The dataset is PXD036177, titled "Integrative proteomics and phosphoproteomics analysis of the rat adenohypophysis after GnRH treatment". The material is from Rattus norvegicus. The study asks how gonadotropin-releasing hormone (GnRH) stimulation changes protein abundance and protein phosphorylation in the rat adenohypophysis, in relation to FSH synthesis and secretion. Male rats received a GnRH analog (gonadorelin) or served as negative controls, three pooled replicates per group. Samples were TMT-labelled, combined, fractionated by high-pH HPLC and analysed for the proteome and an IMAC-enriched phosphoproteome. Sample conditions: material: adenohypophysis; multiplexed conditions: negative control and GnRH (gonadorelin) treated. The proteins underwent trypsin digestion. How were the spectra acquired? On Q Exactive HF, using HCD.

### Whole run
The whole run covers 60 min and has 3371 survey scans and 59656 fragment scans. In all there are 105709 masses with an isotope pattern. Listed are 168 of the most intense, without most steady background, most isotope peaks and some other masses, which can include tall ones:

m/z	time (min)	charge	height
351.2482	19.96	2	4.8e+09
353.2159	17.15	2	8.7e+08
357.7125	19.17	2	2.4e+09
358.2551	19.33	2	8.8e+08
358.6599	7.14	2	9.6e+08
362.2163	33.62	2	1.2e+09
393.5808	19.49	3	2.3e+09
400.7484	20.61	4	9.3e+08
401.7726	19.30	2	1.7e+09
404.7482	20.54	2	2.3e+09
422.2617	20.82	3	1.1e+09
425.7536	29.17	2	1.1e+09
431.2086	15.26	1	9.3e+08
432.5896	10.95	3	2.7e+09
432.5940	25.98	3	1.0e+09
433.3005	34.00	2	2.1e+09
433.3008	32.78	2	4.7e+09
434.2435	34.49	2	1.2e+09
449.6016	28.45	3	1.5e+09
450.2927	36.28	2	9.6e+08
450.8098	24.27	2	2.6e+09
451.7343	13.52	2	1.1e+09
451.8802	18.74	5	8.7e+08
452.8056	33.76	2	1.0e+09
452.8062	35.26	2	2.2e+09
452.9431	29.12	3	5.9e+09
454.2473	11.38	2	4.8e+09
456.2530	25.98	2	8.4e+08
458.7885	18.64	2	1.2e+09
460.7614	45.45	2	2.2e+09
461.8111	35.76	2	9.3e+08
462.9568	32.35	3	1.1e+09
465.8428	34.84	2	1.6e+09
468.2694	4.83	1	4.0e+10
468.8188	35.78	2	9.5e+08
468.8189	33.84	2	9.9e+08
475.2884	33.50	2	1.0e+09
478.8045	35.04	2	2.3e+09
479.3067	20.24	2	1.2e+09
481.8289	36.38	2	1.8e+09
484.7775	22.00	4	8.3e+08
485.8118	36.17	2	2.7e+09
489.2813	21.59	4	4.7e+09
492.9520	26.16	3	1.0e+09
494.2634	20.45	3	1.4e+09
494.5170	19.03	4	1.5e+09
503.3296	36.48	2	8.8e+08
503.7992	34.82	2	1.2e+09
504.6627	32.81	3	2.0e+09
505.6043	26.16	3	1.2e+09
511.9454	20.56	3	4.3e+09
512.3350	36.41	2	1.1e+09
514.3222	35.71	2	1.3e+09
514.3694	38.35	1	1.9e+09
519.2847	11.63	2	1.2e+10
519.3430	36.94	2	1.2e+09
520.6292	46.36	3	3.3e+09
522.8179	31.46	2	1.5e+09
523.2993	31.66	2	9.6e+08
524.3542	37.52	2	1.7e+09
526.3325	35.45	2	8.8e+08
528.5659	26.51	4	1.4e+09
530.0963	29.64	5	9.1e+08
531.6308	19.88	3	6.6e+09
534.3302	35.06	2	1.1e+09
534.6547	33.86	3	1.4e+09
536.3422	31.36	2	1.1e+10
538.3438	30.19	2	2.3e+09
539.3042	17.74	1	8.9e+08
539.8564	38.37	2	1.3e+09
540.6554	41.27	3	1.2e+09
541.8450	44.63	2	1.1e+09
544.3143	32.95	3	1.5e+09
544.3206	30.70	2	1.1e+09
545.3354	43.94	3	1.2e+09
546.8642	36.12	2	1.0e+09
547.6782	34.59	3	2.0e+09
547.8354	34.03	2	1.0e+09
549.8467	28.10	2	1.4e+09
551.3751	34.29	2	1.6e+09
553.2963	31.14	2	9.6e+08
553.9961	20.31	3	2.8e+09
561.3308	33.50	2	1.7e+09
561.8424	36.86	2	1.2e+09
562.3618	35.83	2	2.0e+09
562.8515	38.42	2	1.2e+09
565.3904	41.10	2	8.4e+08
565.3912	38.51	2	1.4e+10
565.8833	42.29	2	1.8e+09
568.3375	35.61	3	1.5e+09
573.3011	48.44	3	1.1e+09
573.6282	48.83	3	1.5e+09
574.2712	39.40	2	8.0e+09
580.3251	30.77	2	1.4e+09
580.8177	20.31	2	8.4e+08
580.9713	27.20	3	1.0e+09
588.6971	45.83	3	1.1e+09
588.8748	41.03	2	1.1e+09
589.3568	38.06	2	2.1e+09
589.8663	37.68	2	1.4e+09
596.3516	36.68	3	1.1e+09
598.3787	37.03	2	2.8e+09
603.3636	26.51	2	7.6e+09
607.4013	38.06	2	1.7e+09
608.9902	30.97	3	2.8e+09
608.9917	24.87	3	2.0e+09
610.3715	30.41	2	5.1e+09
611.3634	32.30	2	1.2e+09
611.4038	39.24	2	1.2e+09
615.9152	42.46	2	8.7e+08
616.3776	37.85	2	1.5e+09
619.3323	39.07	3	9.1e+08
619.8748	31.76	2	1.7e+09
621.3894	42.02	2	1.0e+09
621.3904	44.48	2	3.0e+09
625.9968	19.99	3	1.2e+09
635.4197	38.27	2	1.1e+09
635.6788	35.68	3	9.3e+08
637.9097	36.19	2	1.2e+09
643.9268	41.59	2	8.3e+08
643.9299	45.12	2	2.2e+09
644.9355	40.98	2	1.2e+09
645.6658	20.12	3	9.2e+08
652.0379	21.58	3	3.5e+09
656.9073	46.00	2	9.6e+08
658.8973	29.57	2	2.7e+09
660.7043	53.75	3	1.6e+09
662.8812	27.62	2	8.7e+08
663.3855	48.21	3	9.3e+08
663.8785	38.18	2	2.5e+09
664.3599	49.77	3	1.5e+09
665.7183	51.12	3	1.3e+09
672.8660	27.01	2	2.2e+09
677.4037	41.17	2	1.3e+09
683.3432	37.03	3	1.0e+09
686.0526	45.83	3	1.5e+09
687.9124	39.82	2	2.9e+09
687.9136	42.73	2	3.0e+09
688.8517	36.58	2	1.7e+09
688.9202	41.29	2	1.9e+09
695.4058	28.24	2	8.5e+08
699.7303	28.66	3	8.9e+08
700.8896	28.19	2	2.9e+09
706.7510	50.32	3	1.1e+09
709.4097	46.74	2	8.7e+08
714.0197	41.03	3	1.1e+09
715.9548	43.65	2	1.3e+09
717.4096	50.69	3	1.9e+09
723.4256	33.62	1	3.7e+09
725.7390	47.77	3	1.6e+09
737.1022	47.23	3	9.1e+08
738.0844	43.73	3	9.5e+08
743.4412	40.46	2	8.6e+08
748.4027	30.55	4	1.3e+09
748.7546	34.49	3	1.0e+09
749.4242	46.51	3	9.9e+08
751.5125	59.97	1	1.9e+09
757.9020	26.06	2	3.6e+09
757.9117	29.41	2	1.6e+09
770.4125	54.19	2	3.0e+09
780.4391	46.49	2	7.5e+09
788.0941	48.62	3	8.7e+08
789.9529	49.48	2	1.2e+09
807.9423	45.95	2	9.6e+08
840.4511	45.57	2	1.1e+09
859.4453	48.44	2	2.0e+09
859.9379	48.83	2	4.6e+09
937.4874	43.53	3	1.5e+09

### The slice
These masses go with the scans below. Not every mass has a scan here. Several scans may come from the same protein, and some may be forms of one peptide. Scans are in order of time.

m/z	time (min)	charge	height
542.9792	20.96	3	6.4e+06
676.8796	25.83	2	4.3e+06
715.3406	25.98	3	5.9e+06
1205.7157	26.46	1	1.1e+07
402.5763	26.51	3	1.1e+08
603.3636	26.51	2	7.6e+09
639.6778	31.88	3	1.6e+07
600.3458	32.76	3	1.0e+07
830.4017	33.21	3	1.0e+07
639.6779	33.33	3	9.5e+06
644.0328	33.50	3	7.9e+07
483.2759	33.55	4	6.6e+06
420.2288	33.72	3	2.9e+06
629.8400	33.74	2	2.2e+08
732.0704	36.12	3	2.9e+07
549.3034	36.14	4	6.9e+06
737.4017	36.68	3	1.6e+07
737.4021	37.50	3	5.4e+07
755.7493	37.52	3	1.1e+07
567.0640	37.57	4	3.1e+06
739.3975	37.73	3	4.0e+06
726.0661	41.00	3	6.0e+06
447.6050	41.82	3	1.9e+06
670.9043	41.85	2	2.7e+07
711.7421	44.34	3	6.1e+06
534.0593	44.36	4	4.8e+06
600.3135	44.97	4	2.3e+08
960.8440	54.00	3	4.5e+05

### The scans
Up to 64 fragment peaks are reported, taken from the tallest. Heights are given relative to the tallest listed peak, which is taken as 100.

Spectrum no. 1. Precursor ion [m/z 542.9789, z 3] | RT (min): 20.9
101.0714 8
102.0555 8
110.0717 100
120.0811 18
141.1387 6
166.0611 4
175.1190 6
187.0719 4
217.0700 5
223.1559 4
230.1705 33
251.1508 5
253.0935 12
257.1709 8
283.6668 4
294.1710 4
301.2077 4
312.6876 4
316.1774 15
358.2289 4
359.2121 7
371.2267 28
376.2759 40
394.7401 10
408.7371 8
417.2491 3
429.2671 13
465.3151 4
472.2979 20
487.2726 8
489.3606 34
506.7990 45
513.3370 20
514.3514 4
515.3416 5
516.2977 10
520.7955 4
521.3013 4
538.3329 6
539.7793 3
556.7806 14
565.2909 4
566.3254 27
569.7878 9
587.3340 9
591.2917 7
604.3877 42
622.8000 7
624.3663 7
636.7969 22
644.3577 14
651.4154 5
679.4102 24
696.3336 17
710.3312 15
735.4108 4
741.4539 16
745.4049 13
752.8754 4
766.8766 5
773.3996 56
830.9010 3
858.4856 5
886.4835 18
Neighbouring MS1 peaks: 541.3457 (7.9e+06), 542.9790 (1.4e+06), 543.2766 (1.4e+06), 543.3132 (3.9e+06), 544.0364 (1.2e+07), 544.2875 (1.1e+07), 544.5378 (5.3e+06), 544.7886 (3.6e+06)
Peak annotations:
376.2759,y1 +K(+229.16)
489.3606,y2 +L
604.3877,y3 +D
371.2267,y4^2 +H
520.7955,y7^2 +GEI
516.2977,b3 +(+229.16)-GTQ
587.3340,b4 +A
644.3577,b5 +G
773.3996,b6 +E
886.4835,b7 +I
569.7878,b9^2 +HD
745.4049,a6
858.4856,a7
187.0719,int. GE
223.1559,int. IH-CO
251.1508,int. IH
253.0935,int. HD
101.0714,Imm-Q
102.0555,Imm-E
110.0717,Imm-H
230.1705,tag ion
521.3013,y7^2 M+1
Potential peptides:
* (+229.16)-GTQAGEIHDLK(+229.16) (0.99)
From: ELKS/Rab6-interacting/CAST family member 1 (Erc1, Q811U3)

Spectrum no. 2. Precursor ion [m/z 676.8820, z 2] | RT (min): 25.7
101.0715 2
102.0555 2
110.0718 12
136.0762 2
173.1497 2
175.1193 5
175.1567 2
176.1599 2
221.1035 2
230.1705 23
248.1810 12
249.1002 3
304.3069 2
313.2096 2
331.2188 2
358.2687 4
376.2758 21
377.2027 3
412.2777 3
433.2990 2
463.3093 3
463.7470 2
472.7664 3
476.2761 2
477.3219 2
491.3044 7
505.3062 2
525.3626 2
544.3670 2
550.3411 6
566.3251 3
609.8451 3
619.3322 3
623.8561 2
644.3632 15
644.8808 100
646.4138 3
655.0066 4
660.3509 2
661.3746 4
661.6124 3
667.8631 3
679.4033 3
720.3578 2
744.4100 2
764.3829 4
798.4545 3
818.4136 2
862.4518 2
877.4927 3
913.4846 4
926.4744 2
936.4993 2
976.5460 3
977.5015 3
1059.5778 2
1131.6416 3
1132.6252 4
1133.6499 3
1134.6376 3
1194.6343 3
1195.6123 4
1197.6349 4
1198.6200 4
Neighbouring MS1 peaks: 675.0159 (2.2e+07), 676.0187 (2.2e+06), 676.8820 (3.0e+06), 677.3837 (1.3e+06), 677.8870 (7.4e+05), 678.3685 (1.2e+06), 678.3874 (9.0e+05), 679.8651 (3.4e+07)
Peak annotations:
376.2758,y1 +K(+229.16)
491.3044,y2 +D
877.4927,y6
976.5460,y7 +V
377.2027,b1 +(+229.16)-M(+15.99)
476.2761,b2 +V
862.4518,b6
660.3509,y4-NH3
412.2777,b2-CH4SO
525.3626,b3-CH4SO
798.4545,b6-CH4SO
913.4846,b7-CH4SO
644.8808,parent-CH4SO^2
667.8631,parent-H2O^2
230.1705,tag ion
Potential peptides:
* (+229.16)-M(+15.99)VLSADDK(+229.16) (0.90)
From: Hemoglobin subunit alpha-1/2 (Hba1, P01946) (or a close relative)

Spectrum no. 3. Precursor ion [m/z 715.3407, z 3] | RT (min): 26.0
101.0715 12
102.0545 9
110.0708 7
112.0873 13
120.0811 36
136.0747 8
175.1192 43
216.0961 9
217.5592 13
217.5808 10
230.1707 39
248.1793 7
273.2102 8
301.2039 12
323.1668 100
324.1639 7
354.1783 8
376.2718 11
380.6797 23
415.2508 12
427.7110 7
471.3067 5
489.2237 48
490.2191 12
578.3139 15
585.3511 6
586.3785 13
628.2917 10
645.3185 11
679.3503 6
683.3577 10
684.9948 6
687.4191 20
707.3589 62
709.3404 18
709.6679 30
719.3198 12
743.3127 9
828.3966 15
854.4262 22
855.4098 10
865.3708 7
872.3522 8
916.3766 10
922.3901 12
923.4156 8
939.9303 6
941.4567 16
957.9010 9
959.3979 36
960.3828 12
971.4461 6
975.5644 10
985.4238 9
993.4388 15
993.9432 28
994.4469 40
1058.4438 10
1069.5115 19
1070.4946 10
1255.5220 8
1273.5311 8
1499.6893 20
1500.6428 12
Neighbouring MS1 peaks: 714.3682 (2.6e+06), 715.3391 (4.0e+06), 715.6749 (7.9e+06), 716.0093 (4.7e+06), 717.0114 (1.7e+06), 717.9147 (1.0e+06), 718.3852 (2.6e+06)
Peak annotations:
175.1192,y1 +R
489.2237,y4 +PGC(+57.02)
645.3185,y5 +R
323.1668,y5^2
380.6797,y6^2 +D
301.2039,b1 +(+229.16)-A
415.2508,b2 +N
578.3139,b3 +Y
707.3589,b4 +E
854.4262,b5 +F
941.4567,b6 +S
1069.5115,b7 +Q
1499.6893,b11
828.3966,b12^2 +R
628.2917,y5-NH3
959.3979,y8-NH3
273.2102,a1
709.3404,parent-H2O^3
709.6679,parent-NH3^3
216.0961,int. SQ
101.0715,Imm-Q
102.0545,Imm-E
112.0873,Imm-R-NH3
120.0811,Imm-F
136.0747,Imm-Y
230.1707,tag ion
Potential peptides:
* (+229.16)-ANYEFSQVSEDRPGC(+57.02)R (0.99)
From: ADP-ribosyl cyclase/cyclic ADP-ribose hydrolase 1 (Cd38, Q64244)

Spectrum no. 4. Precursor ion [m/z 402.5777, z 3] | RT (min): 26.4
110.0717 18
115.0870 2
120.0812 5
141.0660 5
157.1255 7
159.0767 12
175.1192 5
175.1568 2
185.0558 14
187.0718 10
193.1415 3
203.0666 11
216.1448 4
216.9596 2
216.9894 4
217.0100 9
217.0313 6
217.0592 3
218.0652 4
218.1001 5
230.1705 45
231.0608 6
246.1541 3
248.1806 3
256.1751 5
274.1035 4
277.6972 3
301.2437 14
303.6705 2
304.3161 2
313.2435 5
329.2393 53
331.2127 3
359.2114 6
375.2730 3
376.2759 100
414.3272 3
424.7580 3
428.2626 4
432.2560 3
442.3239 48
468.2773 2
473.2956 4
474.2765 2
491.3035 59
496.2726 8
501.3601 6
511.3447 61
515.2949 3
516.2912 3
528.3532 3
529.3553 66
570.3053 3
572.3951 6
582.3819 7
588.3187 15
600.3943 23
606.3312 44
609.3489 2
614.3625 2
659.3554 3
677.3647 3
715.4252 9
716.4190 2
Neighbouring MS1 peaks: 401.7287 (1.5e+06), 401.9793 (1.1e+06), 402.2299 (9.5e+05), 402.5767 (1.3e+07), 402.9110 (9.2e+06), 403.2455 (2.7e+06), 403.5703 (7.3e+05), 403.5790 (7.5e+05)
Against scan 2, the neutral mass is about 147.04 Da lighter. Recurring here: that scan's y1 and y2. Moved by the same mass: scan 2's b2 to 329.2393 (b1 here), b6 to 715.4252 (b5 here).
Peak annotations:
376.2759,y1 +K(+229.16)
491.3035,y2 +D
246.1541,y2^2
606.3312,y3 +D
303.6705,y3^2
677.3647,y4 +A
329.2393,b1 +(+229.16)-V
442.3239,b2 +L
529.3553,b3 +S
600.3943,b4 +A
715.4252,b5 +D
473.2956,y2-H2O
474.2765,y2-NH3
588.3187,y3-H2O
659.3554,y4-H2O
511.3447,b3-H2O
582.3819,b4-H2O
301.2437,a1
414.3272,a2
501.3601,a3
572.3951,a4
141.0660,int. SA-H2O
159.0767,int. SA
187.0718,int. AD
203.0666,int. DD-CO
231.0608,int. DD
274.1035,int. SAD
230.1705,tag ion
Potential peptides:
* (+229.16)-VLSADDK(+229.16) (0.99)
From: Hemoglobin subunit alpha-1/2 (Hba1, P01946) (or a close relative)

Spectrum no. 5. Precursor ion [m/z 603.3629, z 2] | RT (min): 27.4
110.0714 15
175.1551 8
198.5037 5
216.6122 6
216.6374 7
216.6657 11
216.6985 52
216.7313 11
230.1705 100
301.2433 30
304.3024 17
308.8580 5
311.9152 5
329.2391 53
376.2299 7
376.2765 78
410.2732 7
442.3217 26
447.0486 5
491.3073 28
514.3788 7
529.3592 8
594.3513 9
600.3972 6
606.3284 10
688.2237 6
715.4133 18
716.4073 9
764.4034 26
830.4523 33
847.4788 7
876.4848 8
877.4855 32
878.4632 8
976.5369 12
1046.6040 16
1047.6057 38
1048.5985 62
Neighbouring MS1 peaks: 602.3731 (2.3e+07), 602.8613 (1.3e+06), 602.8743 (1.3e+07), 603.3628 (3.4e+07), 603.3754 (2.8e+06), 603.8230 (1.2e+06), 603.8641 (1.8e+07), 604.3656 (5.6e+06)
The same neutral mass as scan 4, at another charge. Shared peaks include scan 4's b1, b2, b3, b4, b5, y1, y2 and y3.
Peak annotations:
376.2765,y1 +K(+229.16)
491.3073,y2 +D
606.3284,y3 +D
764.4034,y5 +SA
877.4855,y6 +L
329.2391,b1 +(+229.16)-V
442.3217,b2 +L
529.3592,b3 +S
600.3972,b4 +A
715.4133,b5 +D
830.4523,b6 +D
301.2433,a1
594.3513,parent-H2O^2
230.1705,tag ion
Potential peptides:
* (+229.16)-VLSADDK(+229.16) (0.99)
From: Hemoglobin subunit alpha-1/2 (Hba1, P01946) (or a close relative)

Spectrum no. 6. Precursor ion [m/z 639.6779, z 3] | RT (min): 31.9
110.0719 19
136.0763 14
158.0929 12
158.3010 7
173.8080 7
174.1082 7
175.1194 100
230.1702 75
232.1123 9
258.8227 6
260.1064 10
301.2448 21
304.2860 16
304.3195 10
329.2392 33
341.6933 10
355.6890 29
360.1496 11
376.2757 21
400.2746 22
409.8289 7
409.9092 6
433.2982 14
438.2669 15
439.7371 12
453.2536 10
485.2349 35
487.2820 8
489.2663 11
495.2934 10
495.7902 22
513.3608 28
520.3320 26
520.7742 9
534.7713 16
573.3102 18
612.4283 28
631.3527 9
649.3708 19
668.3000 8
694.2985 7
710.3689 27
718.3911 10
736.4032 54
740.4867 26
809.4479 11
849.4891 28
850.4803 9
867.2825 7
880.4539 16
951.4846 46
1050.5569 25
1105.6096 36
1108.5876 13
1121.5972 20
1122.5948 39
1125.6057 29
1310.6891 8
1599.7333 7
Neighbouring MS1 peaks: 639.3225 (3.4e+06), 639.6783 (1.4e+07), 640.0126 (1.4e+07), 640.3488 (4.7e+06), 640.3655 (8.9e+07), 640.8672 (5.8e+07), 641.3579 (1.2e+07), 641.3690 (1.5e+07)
Peak annotations:
376.2757,y1 +K(+229.16)
433.2982,y2 +G
520.3320,y3 +S
649.3708,y4 +E
736.4032,y5 +S
849.4891,y6 +I
1108.5876,y8 +C(+57.02)V
573.3102,b3 +(+229.16)-DLN(+0.98)
710.3689,b4 +H
355.6890,b4^2
809.4479,b5 +V
485.2349,b6^2 +C(+57.02)
534.7713,b7^2 +V
631.3527,y4-H2O
718.3911,y5-H2O
110.0719,Imm-H
230.1702,tag ion
Potential peptides:
* (+229.16)-DLN(+0.98)HVC(+57.02)VISESGK(+229.16) (0.95)
From: Hypoxanthine-guanine phosphoribosyltransferase (Hprt1, P27605)

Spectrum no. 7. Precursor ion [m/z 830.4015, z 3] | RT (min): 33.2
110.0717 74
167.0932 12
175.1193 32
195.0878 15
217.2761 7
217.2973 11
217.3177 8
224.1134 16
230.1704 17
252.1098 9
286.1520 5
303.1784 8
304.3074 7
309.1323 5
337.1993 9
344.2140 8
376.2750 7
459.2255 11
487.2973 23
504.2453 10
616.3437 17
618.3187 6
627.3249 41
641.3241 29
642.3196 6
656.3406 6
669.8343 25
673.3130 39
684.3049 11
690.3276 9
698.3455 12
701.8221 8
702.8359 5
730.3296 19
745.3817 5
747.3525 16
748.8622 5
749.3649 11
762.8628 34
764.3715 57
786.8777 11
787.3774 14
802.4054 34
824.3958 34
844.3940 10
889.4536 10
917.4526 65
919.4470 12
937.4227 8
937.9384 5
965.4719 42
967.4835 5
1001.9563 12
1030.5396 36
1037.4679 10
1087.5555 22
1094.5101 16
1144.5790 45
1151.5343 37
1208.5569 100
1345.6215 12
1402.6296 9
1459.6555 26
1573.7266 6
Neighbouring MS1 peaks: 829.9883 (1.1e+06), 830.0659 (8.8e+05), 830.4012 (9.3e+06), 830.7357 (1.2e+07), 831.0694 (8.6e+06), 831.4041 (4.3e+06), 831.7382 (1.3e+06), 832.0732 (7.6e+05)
Peak annotations:
175.1193,y1 +R
303.1784,y2 +Q
487.2973,y4 +AL
616.3437,y5 +E
745.3817,y6 +E
802.4054,y7 +G
965.4719,y8 +Y
1094.5101,y9 +E
1151.5343,y10 +G
1208.5569,y11 +G
1345.6215,y12 +H
673.3130,y12^2
1402.6296,y13 +G
701.8221,y13^2
1459.6555,y14 +G
730.3296,y14^2
786.8777,y15^2 +I
344.2140,b1 +(+229.16)-N
504.2453,b2 +C(+57.02)
690.3276,b3 +W
747.3525,b4 +G
917.4526,b5 +K(+42.01)
459.2255,b5^2
1030.5396,b6 +I
1087.5555,b7 +G
1144.5790,b8 +G
641.3241,b9^2 +H
669.8343,b10^2 +G
698.3455,b11^2 +G
762.8628,b12^2 +E
844.3940,b13^2 +Y
937.4227,b15^2 +GE
1001.9563,b16^2 +E
1037.4679,b17^2 +A
286.1520,y2-NH3
889.4536,a5
824.3958,parent-H2O^3
167.0932,int. GH-CO
195.0878,int. GH
252.1098,int. GGH
309.1323,int. GGHG
110.0717,Imm-H
230.1704,tag ion
787.3774,y15^2 M+1
Potential peptides:
* (+229.16)-NC(+57.02)WGK(+42.01)IGGHGGEYGEEALQR (0.90)
From: Hemoglobin subunit alpha-1/2 (Hba1, P01946) (or a close relative)

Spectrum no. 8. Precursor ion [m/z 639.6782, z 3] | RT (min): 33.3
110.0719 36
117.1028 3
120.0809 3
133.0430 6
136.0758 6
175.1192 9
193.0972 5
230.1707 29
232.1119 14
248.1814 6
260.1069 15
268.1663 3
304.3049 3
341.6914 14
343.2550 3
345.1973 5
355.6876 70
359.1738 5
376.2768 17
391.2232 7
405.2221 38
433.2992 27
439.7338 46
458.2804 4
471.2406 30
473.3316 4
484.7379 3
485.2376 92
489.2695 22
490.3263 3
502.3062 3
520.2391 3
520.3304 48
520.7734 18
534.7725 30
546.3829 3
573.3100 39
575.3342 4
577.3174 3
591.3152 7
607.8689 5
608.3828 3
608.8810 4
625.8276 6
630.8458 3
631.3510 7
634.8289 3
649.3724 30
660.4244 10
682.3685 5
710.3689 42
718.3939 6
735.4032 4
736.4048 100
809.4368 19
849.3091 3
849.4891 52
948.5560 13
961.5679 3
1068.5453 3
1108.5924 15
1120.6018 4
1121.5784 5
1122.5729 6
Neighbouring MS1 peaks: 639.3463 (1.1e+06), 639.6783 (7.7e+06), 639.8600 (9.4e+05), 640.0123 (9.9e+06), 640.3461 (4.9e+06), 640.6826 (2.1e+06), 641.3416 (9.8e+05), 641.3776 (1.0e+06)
The same precursor as scan 6. Recurring here: scan 6's b7^2, y1, y2, y3, y4, y5, y6 and y8.
Peak annotations:
376.2768,y1 +K(+229.16)
433.2992,y2 +G
520.3304,y3 +S
649.3724,y4 +E
736.4048,y5 +S
849.4891,y6 +I
948.5560,y7 +V
1108.5924,y8 +C(+57.02)
345.1973,b1 +(+229.16)-D
458.2804,b2 +L
573.3100,b3 +N(+0.98)
710.3689,b4 +H
355.6876,b4^2
809.4368,b5 +V
405.2221,b5^2
485.2376,b6^2 +C(+57.02)
1068.5453,b7 +V
534.7725,b7^2
591.3152,b8^2 +I
634.8289,b9^2 +S
718.3939,y5-H2O
625.8276,b9-H2O^2
682.3685,a4
232.1119,int. VC(+57.02)-CO
260.1069,int. VC(+57.02)
359.1738,int. VC(+57.02)V
110.0719,Imm-H
133.0430,Imm-C(cam)
230.1707,tag ion
Potential peptides:
* (+229.16)-DLN(+0.98)HVC(+57.02)VISESGK(+229.16) (0.99)
From: Hypoxanthine-guanine phosphoribosyltransferase (Hprt1, P27605)

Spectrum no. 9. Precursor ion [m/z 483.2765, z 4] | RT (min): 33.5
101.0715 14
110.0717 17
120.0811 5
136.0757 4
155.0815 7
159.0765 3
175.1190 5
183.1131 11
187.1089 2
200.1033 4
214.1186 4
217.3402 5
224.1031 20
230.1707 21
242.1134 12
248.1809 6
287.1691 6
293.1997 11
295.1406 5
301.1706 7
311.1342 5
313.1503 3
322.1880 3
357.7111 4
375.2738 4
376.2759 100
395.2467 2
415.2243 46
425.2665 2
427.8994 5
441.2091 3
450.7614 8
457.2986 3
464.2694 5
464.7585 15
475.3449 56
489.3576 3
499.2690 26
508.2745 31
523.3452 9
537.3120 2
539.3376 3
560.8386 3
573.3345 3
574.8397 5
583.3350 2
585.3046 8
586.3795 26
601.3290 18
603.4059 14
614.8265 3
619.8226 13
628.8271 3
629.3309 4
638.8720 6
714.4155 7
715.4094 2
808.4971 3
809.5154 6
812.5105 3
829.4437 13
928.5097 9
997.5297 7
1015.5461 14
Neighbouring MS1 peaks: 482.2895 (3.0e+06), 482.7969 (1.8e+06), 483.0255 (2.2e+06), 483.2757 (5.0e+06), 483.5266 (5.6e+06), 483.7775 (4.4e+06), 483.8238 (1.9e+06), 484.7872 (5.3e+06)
Peak annotations:
376.2759,y1 +K(+229.16)
475.3449,y2 +V
603.4059,y3 +Q
464.2694,b2 +(+229.16)-FS
601.3290,b3 +H
301.1706,b3^2
714.4155,b4 +I
357.7111,b4^2
829.4437,b5 +D
415.2243,b5^2
928.5097,b6 +V
464.7585,b6^2
1015.5461,b7 +S
508.2745,b7^2
628.8271,b10^2 +PGS
586.3795,y3-NH3
997.5297,b7-H2O
499.2690,b7-H2O^2
619.8226,b10-H2O^2
573.3345,a3
155.0815,int. PG
159.0765,int. SA
187.1089,int. VS
200.1033,int. AQ
224.1031,int. SPG-H2O
242.1134,int. SPG
313.1503,int. PGSA
441.2091,int. PGSAQ
101.0715,Imm-Q
110.0717,Imm-H
120.0811,Imm-F
230.1707,tag ion
629.3309,b10^2 M+1
Potential peptides:
* (+229.16)-FSHIDVSPGSAQVK(+229.16) (0.99)
From: Hemoglobin subunit alpha-1/2 (Hba1, P01946) (or a close relative)

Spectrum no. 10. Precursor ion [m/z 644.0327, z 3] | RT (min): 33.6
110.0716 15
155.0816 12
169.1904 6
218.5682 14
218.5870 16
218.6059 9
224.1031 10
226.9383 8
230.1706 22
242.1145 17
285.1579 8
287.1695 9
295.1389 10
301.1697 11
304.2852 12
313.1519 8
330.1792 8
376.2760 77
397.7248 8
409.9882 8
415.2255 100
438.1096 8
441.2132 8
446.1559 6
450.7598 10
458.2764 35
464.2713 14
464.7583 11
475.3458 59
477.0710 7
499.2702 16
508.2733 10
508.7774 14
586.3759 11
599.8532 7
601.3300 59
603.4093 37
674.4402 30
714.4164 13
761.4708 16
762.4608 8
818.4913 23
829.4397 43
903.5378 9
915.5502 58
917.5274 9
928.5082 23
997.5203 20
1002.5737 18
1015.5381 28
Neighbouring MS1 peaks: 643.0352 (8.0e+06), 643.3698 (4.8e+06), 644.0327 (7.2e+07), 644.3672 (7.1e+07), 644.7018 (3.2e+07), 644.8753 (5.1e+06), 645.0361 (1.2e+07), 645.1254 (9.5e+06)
The same neutral mass as scan 9, at another charge and at about the same time. Recurring here: that scan's b5^2, b6, b6^2, b7, b7^2, y1, y2 and y3.
Peak annotations:
376.2760,y1 +K(+229.16)
475.3458,y2 +V
603.4093,y3 +Q
674.4402,y4 +A
761.4708,y5 +S
818.4913,y6 +G
915.5502,y7 +P
458.2764,y7^2
1002.5737,y8 +S
464.2713,b2 +(+229.16)-FS
601.3300,b3 +H
301.1697,b3^2
714.4164,b4 +I
829.4397,b5 +D
415.2255,b5^2
928.5082,b6 +V
464.7583,b6^2
1015.5381,b7 +S
508.2733,b7^2
586.3759,y3-NH3
997.5203,b7-H2O
499.2702,b7-H2O^2
155.0816,int. PG
224.1031,int. SPG-H2O
242.1145,int. SPG
313.1519,int. PGSA
110.0716,Imm-H
230.1706,tag ion
Potential peptides:
* (+229.16)-FSHIDVSPGSAQVK(+229.16) (0.99)
From: Hemoglobin subunit alpha-1/2 (Hba1, P01946) (or a close relative)

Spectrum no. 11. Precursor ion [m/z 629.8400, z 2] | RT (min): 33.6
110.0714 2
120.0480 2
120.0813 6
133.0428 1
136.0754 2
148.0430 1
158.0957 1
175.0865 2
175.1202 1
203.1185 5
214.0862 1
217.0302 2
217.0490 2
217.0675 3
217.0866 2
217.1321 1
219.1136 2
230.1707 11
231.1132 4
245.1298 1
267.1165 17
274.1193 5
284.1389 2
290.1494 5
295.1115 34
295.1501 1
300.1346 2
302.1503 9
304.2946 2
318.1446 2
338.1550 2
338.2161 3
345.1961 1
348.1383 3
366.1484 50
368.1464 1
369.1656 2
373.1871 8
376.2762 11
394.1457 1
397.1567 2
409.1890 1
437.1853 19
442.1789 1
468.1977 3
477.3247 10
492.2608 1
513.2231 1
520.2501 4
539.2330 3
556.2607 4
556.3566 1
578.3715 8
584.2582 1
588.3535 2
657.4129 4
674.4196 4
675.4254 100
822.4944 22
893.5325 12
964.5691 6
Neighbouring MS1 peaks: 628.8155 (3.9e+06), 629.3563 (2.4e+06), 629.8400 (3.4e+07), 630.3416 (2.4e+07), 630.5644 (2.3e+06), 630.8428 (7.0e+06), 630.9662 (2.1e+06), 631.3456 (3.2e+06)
Peak annotations:
376.2762,y1 +K(+229.16)
477.3247,y2 +T
578.3715,y3 +T
675.4254,y4 +P
338.2161,y4^2
822.4944,y5 +F
893.5325,y6 +A
964.5691,y7 +A
295.1115,b2 +M(+15.99)F
366.1484,b3 +A
437.1853,b4 +A
584.2582,b5 +F
657.4129,y4-H2O
231.1132,b2-CH4SO
302.1503,b3-CH4SO
348.1383,b3-H2O
373.1871,b4-CH4SO
120.0480,a1
267.1165,a2
338.1550,a3
409.1890,a4
556.2607,a5
217.1321,int. FP-CO
219.1136,int. FA
245.1298,int. FP
290.1494,int. FAA
120.0813,Imm-F
230.1707,tag ion
Potential peptides:
* M(+15.99)FAAFPTTK(+229.16) (0.99)
From: Hemoglobin subunit alpha-1/2 (Hba1, P01946) (or a close relative)

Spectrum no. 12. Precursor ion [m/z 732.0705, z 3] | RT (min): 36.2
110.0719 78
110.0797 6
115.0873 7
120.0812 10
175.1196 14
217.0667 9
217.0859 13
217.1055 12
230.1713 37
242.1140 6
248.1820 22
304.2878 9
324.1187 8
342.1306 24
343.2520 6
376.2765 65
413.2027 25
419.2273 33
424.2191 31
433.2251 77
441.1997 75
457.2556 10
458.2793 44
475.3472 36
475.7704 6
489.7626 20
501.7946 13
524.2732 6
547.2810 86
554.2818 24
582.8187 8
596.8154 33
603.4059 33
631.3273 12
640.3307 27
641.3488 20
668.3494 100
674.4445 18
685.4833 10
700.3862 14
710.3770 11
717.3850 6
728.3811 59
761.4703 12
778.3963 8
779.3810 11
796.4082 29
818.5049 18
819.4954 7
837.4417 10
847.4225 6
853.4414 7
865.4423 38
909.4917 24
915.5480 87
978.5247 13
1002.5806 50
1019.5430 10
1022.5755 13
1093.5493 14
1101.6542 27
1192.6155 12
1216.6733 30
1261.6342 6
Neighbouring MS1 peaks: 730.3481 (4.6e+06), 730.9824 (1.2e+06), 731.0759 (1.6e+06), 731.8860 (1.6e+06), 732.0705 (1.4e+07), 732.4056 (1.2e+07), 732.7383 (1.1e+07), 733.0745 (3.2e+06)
Compared with scan 9, this peptide measures about 264.11 Da heavier. Shared peaks include scan 9's y1, y2 and y3. Moved by the same mass, divided by the ion's charge: that scan's b2 to 728.3811 (b4 here), b3 to 865.4423 (b5 here), b3^2 to 433.2251 (b5^2 here), b4 to 978.5247 (b6 here), b4^2 to 489.7626 (b6^2 here).
Peak annotations:
376.2765,y1 +K(+229.16)
475.3472,y2 +V
603.4059,y3 +Q
674.4445,y4 +A
761.4703,y5 +S
818.5049,y6 +G
915.5480,y7 +P
458.2793,y7^2
1002.5806,y8 +S
501.7946,y8^2
1101.6542,y9 +V
1216.6733,y10 +D
641.3488,b3 +(+229.16)-TYF
728.3811,b4 +S
865.4423,b5 +H
433.2251,b5^2
978.5247,b6 +I
489.7626,b6^2
1093.5493,b7 +D
547.2810,b7^2
1192.6155,b8 +V
596.8154,b8^2
640.3307,b9^2 +S
796.4082,b13^2
710.3770,b4-H2O
847.4225,b5-H2O
424.2191,b5-H2O^2
1261.6342,b9-H2O
631.3273,b9-H2O^2
700.3862,a4
837.4417,a5
242.1140,int. SPG
110.0719,Imm-H
120.0812,Imm-F
230.1713,tag ion
Potential peptides:
* (+229.16)-TYFSHIDVSPGSAQVK(+229.16) (0.99)
From: Hemoglobin subunit alpha-1/2 (Hba1, P01946) (or a close relative)

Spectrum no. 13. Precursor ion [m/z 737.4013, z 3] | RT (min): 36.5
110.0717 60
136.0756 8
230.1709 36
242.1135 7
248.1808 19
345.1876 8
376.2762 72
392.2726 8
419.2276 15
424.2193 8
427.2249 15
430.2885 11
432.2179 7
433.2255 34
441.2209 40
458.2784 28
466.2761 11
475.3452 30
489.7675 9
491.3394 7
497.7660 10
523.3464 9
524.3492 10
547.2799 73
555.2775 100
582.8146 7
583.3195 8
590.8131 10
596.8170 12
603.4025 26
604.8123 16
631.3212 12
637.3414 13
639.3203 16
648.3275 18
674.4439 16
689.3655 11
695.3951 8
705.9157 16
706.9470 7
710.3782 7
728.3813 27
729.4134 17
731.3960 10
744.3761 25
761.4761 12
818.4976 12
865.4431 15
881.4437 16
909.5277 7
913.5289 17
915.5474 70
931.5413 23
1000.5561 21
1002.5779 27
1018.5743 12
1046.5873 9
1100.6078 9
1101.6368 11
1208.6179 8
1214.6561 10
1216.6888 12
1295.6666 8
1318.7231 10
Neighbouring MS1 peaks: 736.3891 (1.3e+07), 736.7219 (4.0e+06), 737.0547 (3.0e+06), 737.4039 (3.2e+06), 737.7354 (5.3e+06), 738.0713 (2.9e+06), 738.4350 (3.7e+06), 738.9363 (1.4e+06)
Against scan 12, the neutral mass is about 15.99 Da heavier. Recurring here: scan 12's y4, y5, y6, y7, y7^2, y8, y9 and y10. Moved by the same mass, divided by the ion's charge: scan 12's b5 to 881.4437, b5^2 to 441.2209, b6^2 to 497.7660, b7^2 to 555.2775, b8 to 1208.6179.
Peak annotations:
376.2762,y1 +K(+229.16)
475.3452,y2 +V
603.4025,y3 +Q
674.4439,y4 +A
761.4761,y5 +S
818.4976,y6 +G
915.5474,y7 +P
458.2784,y7^2
1002.5779,y8 +S
1101.6368,y9 +V
1216.6888,y10 +D
728.3813,b4
881.4437,b5 +H(+15.99)
441.2209,b5^2
497.7660,b6^2 +I
555.2775,b7^2 +D
1208.6179,b8 +V
604.8123,b8^2
1295.6666,b9 +S
648.3275,b9^2
710.3782,b4-H2O
432.2179,b5-H2O^2
639.3203,b9-H2O^2
731.3960,parent-H2O^3
242.1135,int. SPG
110.0717,Imm-H
136.0756,Imm-Y
230.1709,tag ion
Potential peptides:
* (+229.16)-TYFSH(+15.99)IDVSPGSAQVK(+229.16) (0.70)
* none of these (0.30)
From: Hemoglobin subunit alpha-1/2 (Hba1, P01946) (or a close relative), if the peptide is right

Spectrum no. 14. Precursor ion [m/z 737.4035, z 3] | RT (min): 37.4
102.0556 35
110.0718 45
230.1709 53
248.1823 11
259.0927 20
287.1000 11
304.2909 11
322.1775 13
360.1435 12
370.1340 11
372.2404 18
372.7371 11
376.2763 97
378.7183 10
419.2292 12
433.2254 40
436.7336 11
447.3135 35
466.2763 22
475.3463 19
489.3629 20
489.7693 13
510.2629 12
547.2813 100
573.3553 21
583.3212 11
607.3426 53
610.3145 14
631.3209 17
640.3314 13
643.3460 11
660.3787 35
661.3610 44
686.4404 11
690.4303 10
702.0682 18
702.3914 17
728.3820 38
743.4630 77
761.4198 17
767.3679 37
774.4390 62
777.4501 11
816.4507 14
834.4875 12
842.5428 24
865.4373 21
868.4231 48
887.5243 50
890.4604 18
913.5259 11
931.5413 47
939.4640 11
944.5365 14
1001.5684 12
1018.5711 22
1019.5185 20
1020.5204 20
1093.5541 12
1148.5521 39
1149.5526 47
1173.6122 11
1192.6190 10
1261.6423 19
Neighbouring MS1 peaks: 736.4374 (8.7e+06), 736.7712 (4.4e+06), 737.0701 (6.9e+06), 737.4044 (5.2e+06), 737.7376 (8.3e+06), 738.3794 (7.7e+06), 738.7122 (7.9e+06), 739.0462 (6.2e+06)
Peak annotations: no ion series assigned
Potential peptides: not identified

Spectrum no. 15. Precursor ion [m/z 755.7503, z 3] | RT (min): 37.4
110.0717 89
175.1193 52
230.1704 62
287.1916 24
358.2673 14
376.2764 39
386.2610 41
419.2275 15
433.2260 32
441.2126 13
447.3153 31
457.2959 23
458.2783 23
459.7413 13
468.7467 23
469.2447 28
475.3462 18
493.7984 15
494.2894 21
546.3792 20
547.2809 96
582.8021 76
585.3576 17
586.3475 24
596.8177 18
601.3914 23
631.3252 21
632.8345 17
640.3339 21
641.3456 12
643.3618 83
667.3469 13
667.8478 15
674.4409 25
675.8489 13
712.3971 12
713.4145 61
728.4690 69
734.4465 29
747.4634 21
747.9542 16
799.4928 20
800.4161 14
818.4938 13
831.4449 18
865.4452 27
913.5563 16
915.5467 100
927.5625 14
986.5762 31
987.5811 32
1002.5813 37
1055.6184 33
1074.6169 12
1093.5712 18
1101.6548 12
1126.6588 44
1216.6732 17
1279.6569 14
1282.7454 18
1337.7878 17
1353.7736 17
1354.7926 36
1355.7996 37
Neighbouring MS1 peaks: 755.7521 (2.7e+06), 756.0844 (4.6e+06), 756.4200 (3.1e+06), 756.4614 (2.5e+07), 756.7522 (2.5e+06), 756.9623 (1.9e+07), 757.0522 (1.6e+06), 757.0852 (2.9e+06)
Against scan 12, the neutral mass is about 71.04 Da heavier. Shared peaks include scan 12's b3, b5, b5^2, b7, b7^2, b8^2 and b9^2. Moved by the same mass, divided by the ion's charge: scan 12's y1 to 447.3153 (y2 here), y2 to 546.3792 (y3 here), y3 to 674.4409 (y4 here), y7 to 986.5762 (y8 here), y7^2 to 493.7984 (y8^2 here).
Peak annotations:
447.3153,y2 +K(+229.16)A
546.3792,y3 +V
674.4409,y4 +Q
986.5762,y8
493.7984,y8^2
494.2894,b2 +(+229.16)-TY
641.3456,b3 +F
865.4452,b5 +SH
433.2260,b5^2
1093.5712,b7 +ID
547.2809,b7^2
596.8177,b8^2 +V
1279.6569,b9 +S
640.3339,b9^2
1055.6184,y9-H2O
631.3252,b9-H2O^2
441.2126,int. PGSAQ
110.0717,Imm-H
230.1704,tag ion
987.5811,y8 M+1
Potential peptides:
* (+229.16)-TYFSHIDVSPGSAQVK(+229.16)A (0.99)
From: Hemoglobin subunit alpha-1/2 (Hba1, P01946) (or a close relative)

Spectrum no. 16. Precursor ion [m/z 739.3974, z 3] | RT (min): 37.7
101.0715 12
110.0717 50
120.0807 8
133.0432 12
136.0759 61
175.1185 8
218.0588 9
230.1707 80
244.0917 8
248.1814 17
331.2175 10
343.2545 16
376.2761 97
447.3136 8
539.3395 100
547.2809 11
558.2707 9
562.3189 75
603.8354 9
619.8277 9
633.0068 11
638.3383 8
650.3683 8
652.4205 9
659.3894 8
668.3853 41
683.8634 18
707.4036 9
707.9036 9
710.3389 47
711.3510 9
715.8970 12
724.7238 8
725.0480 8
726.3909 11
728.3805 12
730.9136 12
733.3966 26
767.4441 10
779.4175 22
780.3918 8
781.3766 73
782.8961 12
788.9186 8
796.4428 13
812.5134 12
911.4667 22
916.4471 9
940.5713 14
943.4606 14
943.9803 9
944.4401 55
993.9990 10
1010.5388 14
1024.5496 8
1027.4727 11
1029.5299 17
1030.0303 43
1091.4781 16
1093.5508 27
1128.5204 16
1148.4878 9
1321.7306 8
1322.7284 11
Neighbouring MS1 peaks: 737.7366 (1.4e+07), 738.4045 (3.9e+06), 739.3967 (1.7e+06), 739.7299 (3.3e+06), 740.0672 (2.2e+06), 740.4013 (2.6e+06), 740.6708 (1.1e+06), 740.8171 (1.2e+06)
Peak annotations: no ion series assigned
Potential peptides: unknown

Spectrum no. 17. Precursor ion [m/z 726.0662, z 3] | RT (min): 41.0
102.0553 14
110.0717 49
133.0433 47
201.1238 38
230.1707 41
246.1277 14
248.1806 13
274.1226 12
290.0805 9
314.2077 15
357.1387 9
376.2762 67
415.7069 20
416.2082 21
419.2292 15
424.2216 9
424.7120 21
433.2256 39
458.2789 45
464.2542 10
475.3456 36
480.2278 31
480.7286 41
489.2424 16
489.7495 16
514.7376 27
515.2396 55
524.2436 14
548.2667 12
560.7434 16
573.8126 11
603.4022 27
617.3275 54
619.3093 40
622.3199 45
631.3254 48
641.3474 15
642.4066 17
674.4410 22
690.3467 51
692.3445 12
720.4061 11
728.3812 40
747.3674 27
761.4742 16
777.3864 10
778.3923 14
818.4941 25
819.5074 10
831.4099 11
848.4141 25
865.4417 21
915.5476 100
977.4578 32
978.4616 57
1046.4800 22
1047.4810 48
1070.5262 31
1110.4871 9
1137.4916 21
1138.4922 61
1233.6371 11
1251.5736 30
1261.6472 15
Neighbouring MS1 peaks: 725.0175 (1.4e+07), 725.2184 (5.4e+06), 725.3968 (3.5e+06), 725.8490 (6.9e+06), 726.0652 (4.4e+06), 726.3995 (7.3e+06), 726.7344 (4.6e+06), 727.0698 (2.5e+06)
Peak annotations:
376.2762,y1 +K(+229.16)
475.3456,y2 +V
603.4022,y3 +Q
674.4410,y4 +A
761.4742,y5 +S
818.4941,y6 +G
915.5476,y7 +P
458.2789,y7^2
641.3474,b3 +(+229.16)-TYF
728.3812,b4 +S
865.4417,b5 +H
433.2256,b5^2
1261.6472,b9
631.3254,b9^2
424.2216,b5-H2O^2
622.3199,b9-H2O^2
778.3923,b13-H2O^2
110.0717,Imm-H
230.1707,tag ion
Potential peptides:
* (+229.16)-TYFSHIDVS(-18.01)PGSAQVK(+229.16) (0.50)
* (+229.16)-TYFSHID(-18.01)VSPGSAQVK(+229.16) (0.40)
From: Hemoglobin subunit alpha-1/2 (Hba1, P01946) (or a close relative)

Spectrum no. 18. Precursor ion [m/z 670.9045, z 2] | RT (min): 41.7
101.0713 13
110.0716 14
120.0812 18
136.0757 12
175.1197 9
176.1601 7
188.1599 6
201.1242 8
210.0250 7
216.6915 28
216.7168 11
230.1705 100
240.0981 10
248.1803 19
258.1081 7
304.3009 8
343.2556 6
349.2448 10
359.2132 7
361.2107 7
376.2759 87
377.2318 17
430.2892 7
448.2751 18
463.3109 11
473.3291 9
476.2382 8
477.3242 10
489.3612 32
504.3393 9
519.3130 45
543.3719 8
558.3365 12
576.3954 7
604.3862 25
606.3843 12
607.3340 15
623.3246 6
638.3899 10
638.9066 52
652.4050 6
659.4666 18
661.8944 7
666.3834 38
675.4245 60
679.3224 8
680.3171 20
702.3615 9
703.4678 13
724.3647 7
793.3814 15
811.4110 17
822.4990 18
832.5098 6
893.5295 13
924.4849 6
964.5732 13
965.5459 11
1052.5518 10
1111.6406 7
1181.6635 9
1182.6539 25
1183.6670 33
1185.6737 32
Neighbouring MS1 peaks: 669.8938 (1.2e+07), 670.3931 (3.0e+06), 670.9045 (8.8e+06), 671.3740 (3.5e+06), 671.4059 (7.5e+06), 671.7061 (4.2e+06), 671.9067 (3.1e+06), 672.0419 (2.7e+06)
Against scan 11, the neutral mass is about 82.13 Da heavier. Shared peaks include that scan's y1, y2, y4, y5, y6 and y7. Moved by the same mass: scan 11's b3 to 448.2751 (b2 here), b4 to 519.3130 (b3 here), b5 to 666.3834 (b4 here).
Peak annotations:
376.2759,y1 +K(+229.16)
477.3242,y2 +T
675.4245,y4 +PT
822.4990,y5 +F
893.5295,y6 +A
964.5732,y7 +A
448.2751,b2 +(+229.16)-FA
519.3130,b3 +A
666.3834,b4 +F
349.2448,a1
638.3899,a4
661.8944,parent-H2O^2
120.0812,Imm-F
230.1705,tag ion
Potential peptides:
* (+229.16)-FAAFPTTK(+229.16) (0.99)
From: Hemoglobin subunit alpha-1/2 (Hba1, P01946) (or a close relative)

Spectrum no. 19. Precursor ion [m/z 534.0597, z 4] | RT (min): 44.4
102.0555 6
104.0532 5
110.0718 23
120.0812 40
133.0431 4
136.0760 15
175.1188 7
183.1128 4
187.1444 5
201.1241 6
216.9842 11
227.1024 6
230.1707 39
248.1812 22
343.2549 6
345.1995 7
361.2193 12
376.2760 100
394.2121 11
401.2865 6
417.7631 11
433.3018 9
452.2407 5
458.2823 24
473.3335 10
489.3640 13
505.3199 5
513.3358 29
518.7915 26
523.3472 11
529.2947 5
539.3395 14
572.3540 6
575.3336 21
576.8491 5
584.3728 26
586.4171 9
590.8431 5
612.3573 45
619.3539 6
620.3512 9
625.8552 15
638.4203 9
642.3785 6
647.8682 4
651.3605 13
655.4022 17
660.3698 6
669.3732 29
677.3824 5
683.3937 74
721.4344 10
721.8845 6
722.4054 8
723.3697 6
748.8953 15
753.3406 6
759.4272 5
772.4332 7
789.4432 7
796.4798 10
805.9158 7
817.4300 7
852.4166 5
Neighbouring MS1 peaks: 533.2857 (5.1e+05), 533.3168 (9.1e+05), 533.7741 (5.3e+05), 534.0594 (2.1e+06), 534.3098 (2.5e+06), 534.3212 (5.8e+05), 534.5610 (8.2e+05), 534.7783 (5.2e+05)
Peak annotations:
376.2760,y1 +K(+229.16)
513.3358,y2 +H
584.3728,y3 +A
721.4344,y4 +H
361.2193,y4^2
417.7631,y5^2 +L
518.7915,y7^2 +SD
575.3336,y8^2 +L
625.8552,y9^2 +T
669.3732,y10^2 +S
345.1995,b1 +(+229.16)-D
458.2823,b2 +L
612.3573,b4 +PG
683.3937,b5 +A
796.4798,b6 +L
660.3698,y10-H2O^2
655.4022,a5
183.1128,int. LS-H2O
201.1241,int. LS
110.0718,Imm-H
230.1707,tag ion
Potential peptides:
* (+229.16)-DLPGALSTLSDLHAHK(+229.16) (0.99)
From: Hemoglobin subunit alpha-1/2 (Hba1, P01946) (or a close relative)

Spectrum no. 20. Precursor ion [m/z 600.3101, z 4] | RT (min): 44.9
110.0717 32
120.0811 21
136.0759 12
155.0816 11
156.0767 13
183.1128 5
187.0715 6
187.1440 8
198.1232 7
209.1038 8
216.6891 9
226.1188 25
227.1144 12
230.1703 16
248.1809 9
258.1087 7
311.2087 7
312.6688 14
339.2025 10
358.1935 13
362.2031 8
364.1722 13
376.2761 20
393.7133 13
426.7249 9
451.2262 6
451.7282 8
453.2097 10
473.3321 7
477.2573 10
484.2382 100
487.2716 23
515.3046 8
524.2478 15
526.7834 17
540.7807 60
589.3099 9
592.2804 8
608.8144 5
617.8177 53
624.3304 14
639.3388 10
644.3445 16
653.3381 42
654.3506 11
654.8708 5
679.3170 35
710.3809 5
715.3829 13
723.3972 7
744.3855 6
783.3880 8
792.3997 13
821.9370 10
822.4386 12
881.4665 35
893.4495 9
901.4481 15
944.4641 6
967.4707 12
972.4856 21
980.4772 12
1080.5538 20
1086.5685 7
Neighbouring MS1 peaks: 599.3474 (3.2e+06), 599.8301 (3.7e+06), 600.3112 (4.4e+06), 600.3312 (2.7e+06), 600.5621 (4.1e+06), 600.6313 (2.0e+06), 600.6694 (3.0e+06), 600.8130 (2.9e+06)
Peak annotations:
156.0767,y1 +H
227.1144,y2 +A
364.1722,y3 +H
477.2573,y4 +L
592.2804,y5 +D
679.3170,y6 +S
792.3997,y7 +L
893.4495,y8 +T
980.4772,y9 +S
487.2716,b3 +(+229.16)-AAD
624.3304,b4 +H
312.6688,b4^2
723.3972,b5 +V
362.2031,b5^2
426.7249,b6^2 +E
967.4707,b7 +D
484.2382,b7^2
1080.5538,b8 +L
540.7807,b8^2
589.3099,b9^2 +P
617.8177,b10^2 +G
653.3381,b11^2 +A
1086.5685,b19^2
209.1038,y2-H2O
608.8144,b10-H2O^2
744.3855,b13-H2O^2
155.0816,int. PG
187.0715,int. AD
226.1188,int. PGA
339.2025,int. LPGA
453.2097,int. SDLH
110.0717,Imm-H
230.1703,tag ion
Potential peptides:
* (+229.16)-AADHVEDLPGALSTLSDLHAH (0.99)
From: Hemoglobin subunit alpha-1/2 (Hba1, P01946) (or a close relative)

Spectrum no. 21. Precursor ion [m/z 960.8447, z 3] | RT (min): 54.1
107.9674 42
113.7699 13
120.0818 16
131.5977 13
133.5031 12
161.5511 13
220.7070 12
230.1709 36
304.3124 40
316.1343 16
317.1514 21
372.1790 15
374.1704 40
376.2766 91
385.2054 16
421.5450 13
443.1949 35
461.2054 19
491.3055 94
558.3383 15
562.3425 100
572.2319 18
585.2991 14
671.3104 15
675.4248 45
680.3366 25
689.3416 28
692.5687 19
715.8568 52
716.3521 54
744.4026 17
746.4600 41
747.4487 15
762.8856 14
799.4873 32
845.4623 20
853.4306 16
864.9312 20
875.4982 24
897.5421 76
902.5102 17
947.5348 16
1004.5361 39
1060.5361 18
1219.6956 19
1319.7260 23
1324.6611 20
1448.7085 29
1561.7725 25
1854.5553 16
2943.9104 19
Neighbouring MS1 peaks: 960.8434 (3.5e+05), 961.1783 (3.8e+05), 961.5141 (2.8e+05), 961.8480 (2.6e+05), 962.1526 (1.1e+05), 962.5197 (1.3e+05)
Peak annotations:
376.2766,y1 +K(+229.16)
491.3055,y2 +D
562.3425,y3 +A
675.4248,y4 +L
746.4600,y5 +A
875.4982,y6 +E
1004.5361,y7 +E
1319.7260,y10 +TTL
558.3383,b3 +(+229.16)-SLQ
744.4026,b5 +AD
845.4623,b6 +T
1060.5361,b8 +TN
1448.7085,b12
1561.7725,b13 +L
372.1790,int. LEE
385.2054,int. EALA
230.1709,tag ion
Potential peptides:
* (+229.16)-SLQADTTNTDTALTTLEEALADK(+229.16) (0.99)
From: ELKS/Rab6-interacting/CAST family member 1 (Erc1, Q811U3)

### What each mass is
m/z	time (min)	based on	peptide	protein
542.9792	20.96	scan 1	(+229.16)-GTQAGEIHDLK(+229.16)	Erc1
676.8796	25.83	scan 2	(+229.16)-M(+15.99)VLSADDK(+229.16)	Hba1 (or a close relative)
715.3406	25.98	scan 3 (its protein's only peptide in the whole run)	(+229.16)-ANYEFSQVSEDRPGC(+57.02)R	Cd38 (rests on one peptide)
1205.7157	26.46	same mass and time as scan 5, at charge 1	(+229.16)-VLSADDK(+229.16)	Hba1 (or a close relative)
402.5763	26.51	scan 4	(+229.16)-VLSADDK(+229.16)	Hba1 (or a close relative)
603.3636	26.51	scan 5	(+229.16)-VLSADDK(+229.16)	Hba1 (or a close relative)
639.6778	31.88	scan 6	(+229.16)-DLN(+0.98)HVC(+57.02)VISESGK(+229.16)	Hprt1
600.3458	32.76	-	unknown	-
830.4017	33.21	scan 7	(+229.16)-NC(+57.02)WGK(+42.01)IGGHGGEYGEEALQR	Hba1 (or a close relative)
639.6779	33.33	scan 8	(+229.16)-DLN(+0.98)HVC(+57.02)VISESGK(+229.16)	Hprt1
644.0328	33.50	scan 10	(+229.16)-FSHIDVSPGSAQVK(+229.16)	Hba1 (or a close relative)
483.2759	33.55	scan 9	(+229.16)-FSHIDVSPGSAQVK(+229.16)	Hba1 (or a close relative)
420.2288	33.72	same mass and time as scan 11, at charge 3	M(+15.99)FAAFPTTK(+229.16)	Hba1 (or a close relative)
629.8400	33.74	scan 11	M(+15.99)FAAFPTTK(+229.16)	Hba1 (or a close relative)
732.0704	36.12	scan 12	(+229.16)-TYFSHIDVSPGSAQVK(+229.16)	Hba1 (or a close relative)
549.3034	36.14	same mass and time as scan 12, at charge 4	(+229.16)-TYFSHIDVSPGSAQVK(+229.16)	Hba1 (or a close relative)
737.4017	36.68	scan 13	(+229.16)-TYFSH(+15.99)IDVSPGSAQVK(+229.16) (uncertain)	Hba1 (or a close relative), if the peptide is right
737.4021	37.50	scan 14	unknown	-
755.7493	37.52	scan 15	(+229.16)-TYFSHIDVSPGSAQVK(+229.16)A	Hba1 (or a close relative)
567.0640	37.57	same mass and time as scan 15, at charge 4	(+229.16)-TYFSHIDVSPGSAQVK(+229.16)A	Hba1 (or a close relative)
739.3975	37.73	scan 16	unknown	-
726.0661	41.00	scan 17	(+229.16)-TYFSHIDVS(-18.01)PGSAQVK(+229.16) (site uncertain)	Hba1 (or a close relative)
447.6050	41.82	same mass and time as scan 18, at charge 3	(+229.16)-FAAFPTTK(+229.16)	Hba1 (or a close relative)
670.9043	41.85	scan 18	(+229.16)-FAAFPTTK(+229.16)	Hba1 (or a close relative)
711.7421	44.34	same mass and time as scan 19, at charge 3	(+229.16)-DLPGALSTLSDLHAHK(+229.16)	Hba1 (or a close relative)
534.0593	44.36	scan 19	(+229.16)-DLPGALSTLSDLHAHK(+229.16)	Hba1 (or a close relative)
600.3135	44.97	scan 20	(+229.16)-AADHVEDLPGALSTLSDLHAH	Hba1 (or a close relative)
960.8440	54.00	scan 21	(+229.16)-SLQADTTNTDTALTTLEEALADK(+229.16)	Erc1

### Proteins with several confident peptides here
- Scans 1 and 21: 2 peptides of ELKS/Rab6-interacting/CAST family member 1 (Erc1, Q811U3). These scans cover residues 525-535 and 575-597 of its 948 residues.
- Scans 2, 4, 5, 7, 9, 10, 11, 12, 15, 17, 18, 19 and 20: 10 peptides of Hemoglobin subunit alpha-1/2 (Hba1, P01946). These scans cover residues 1-8, 13-58 and 70-91 of its 142 residues. Scan 13 may belong here too.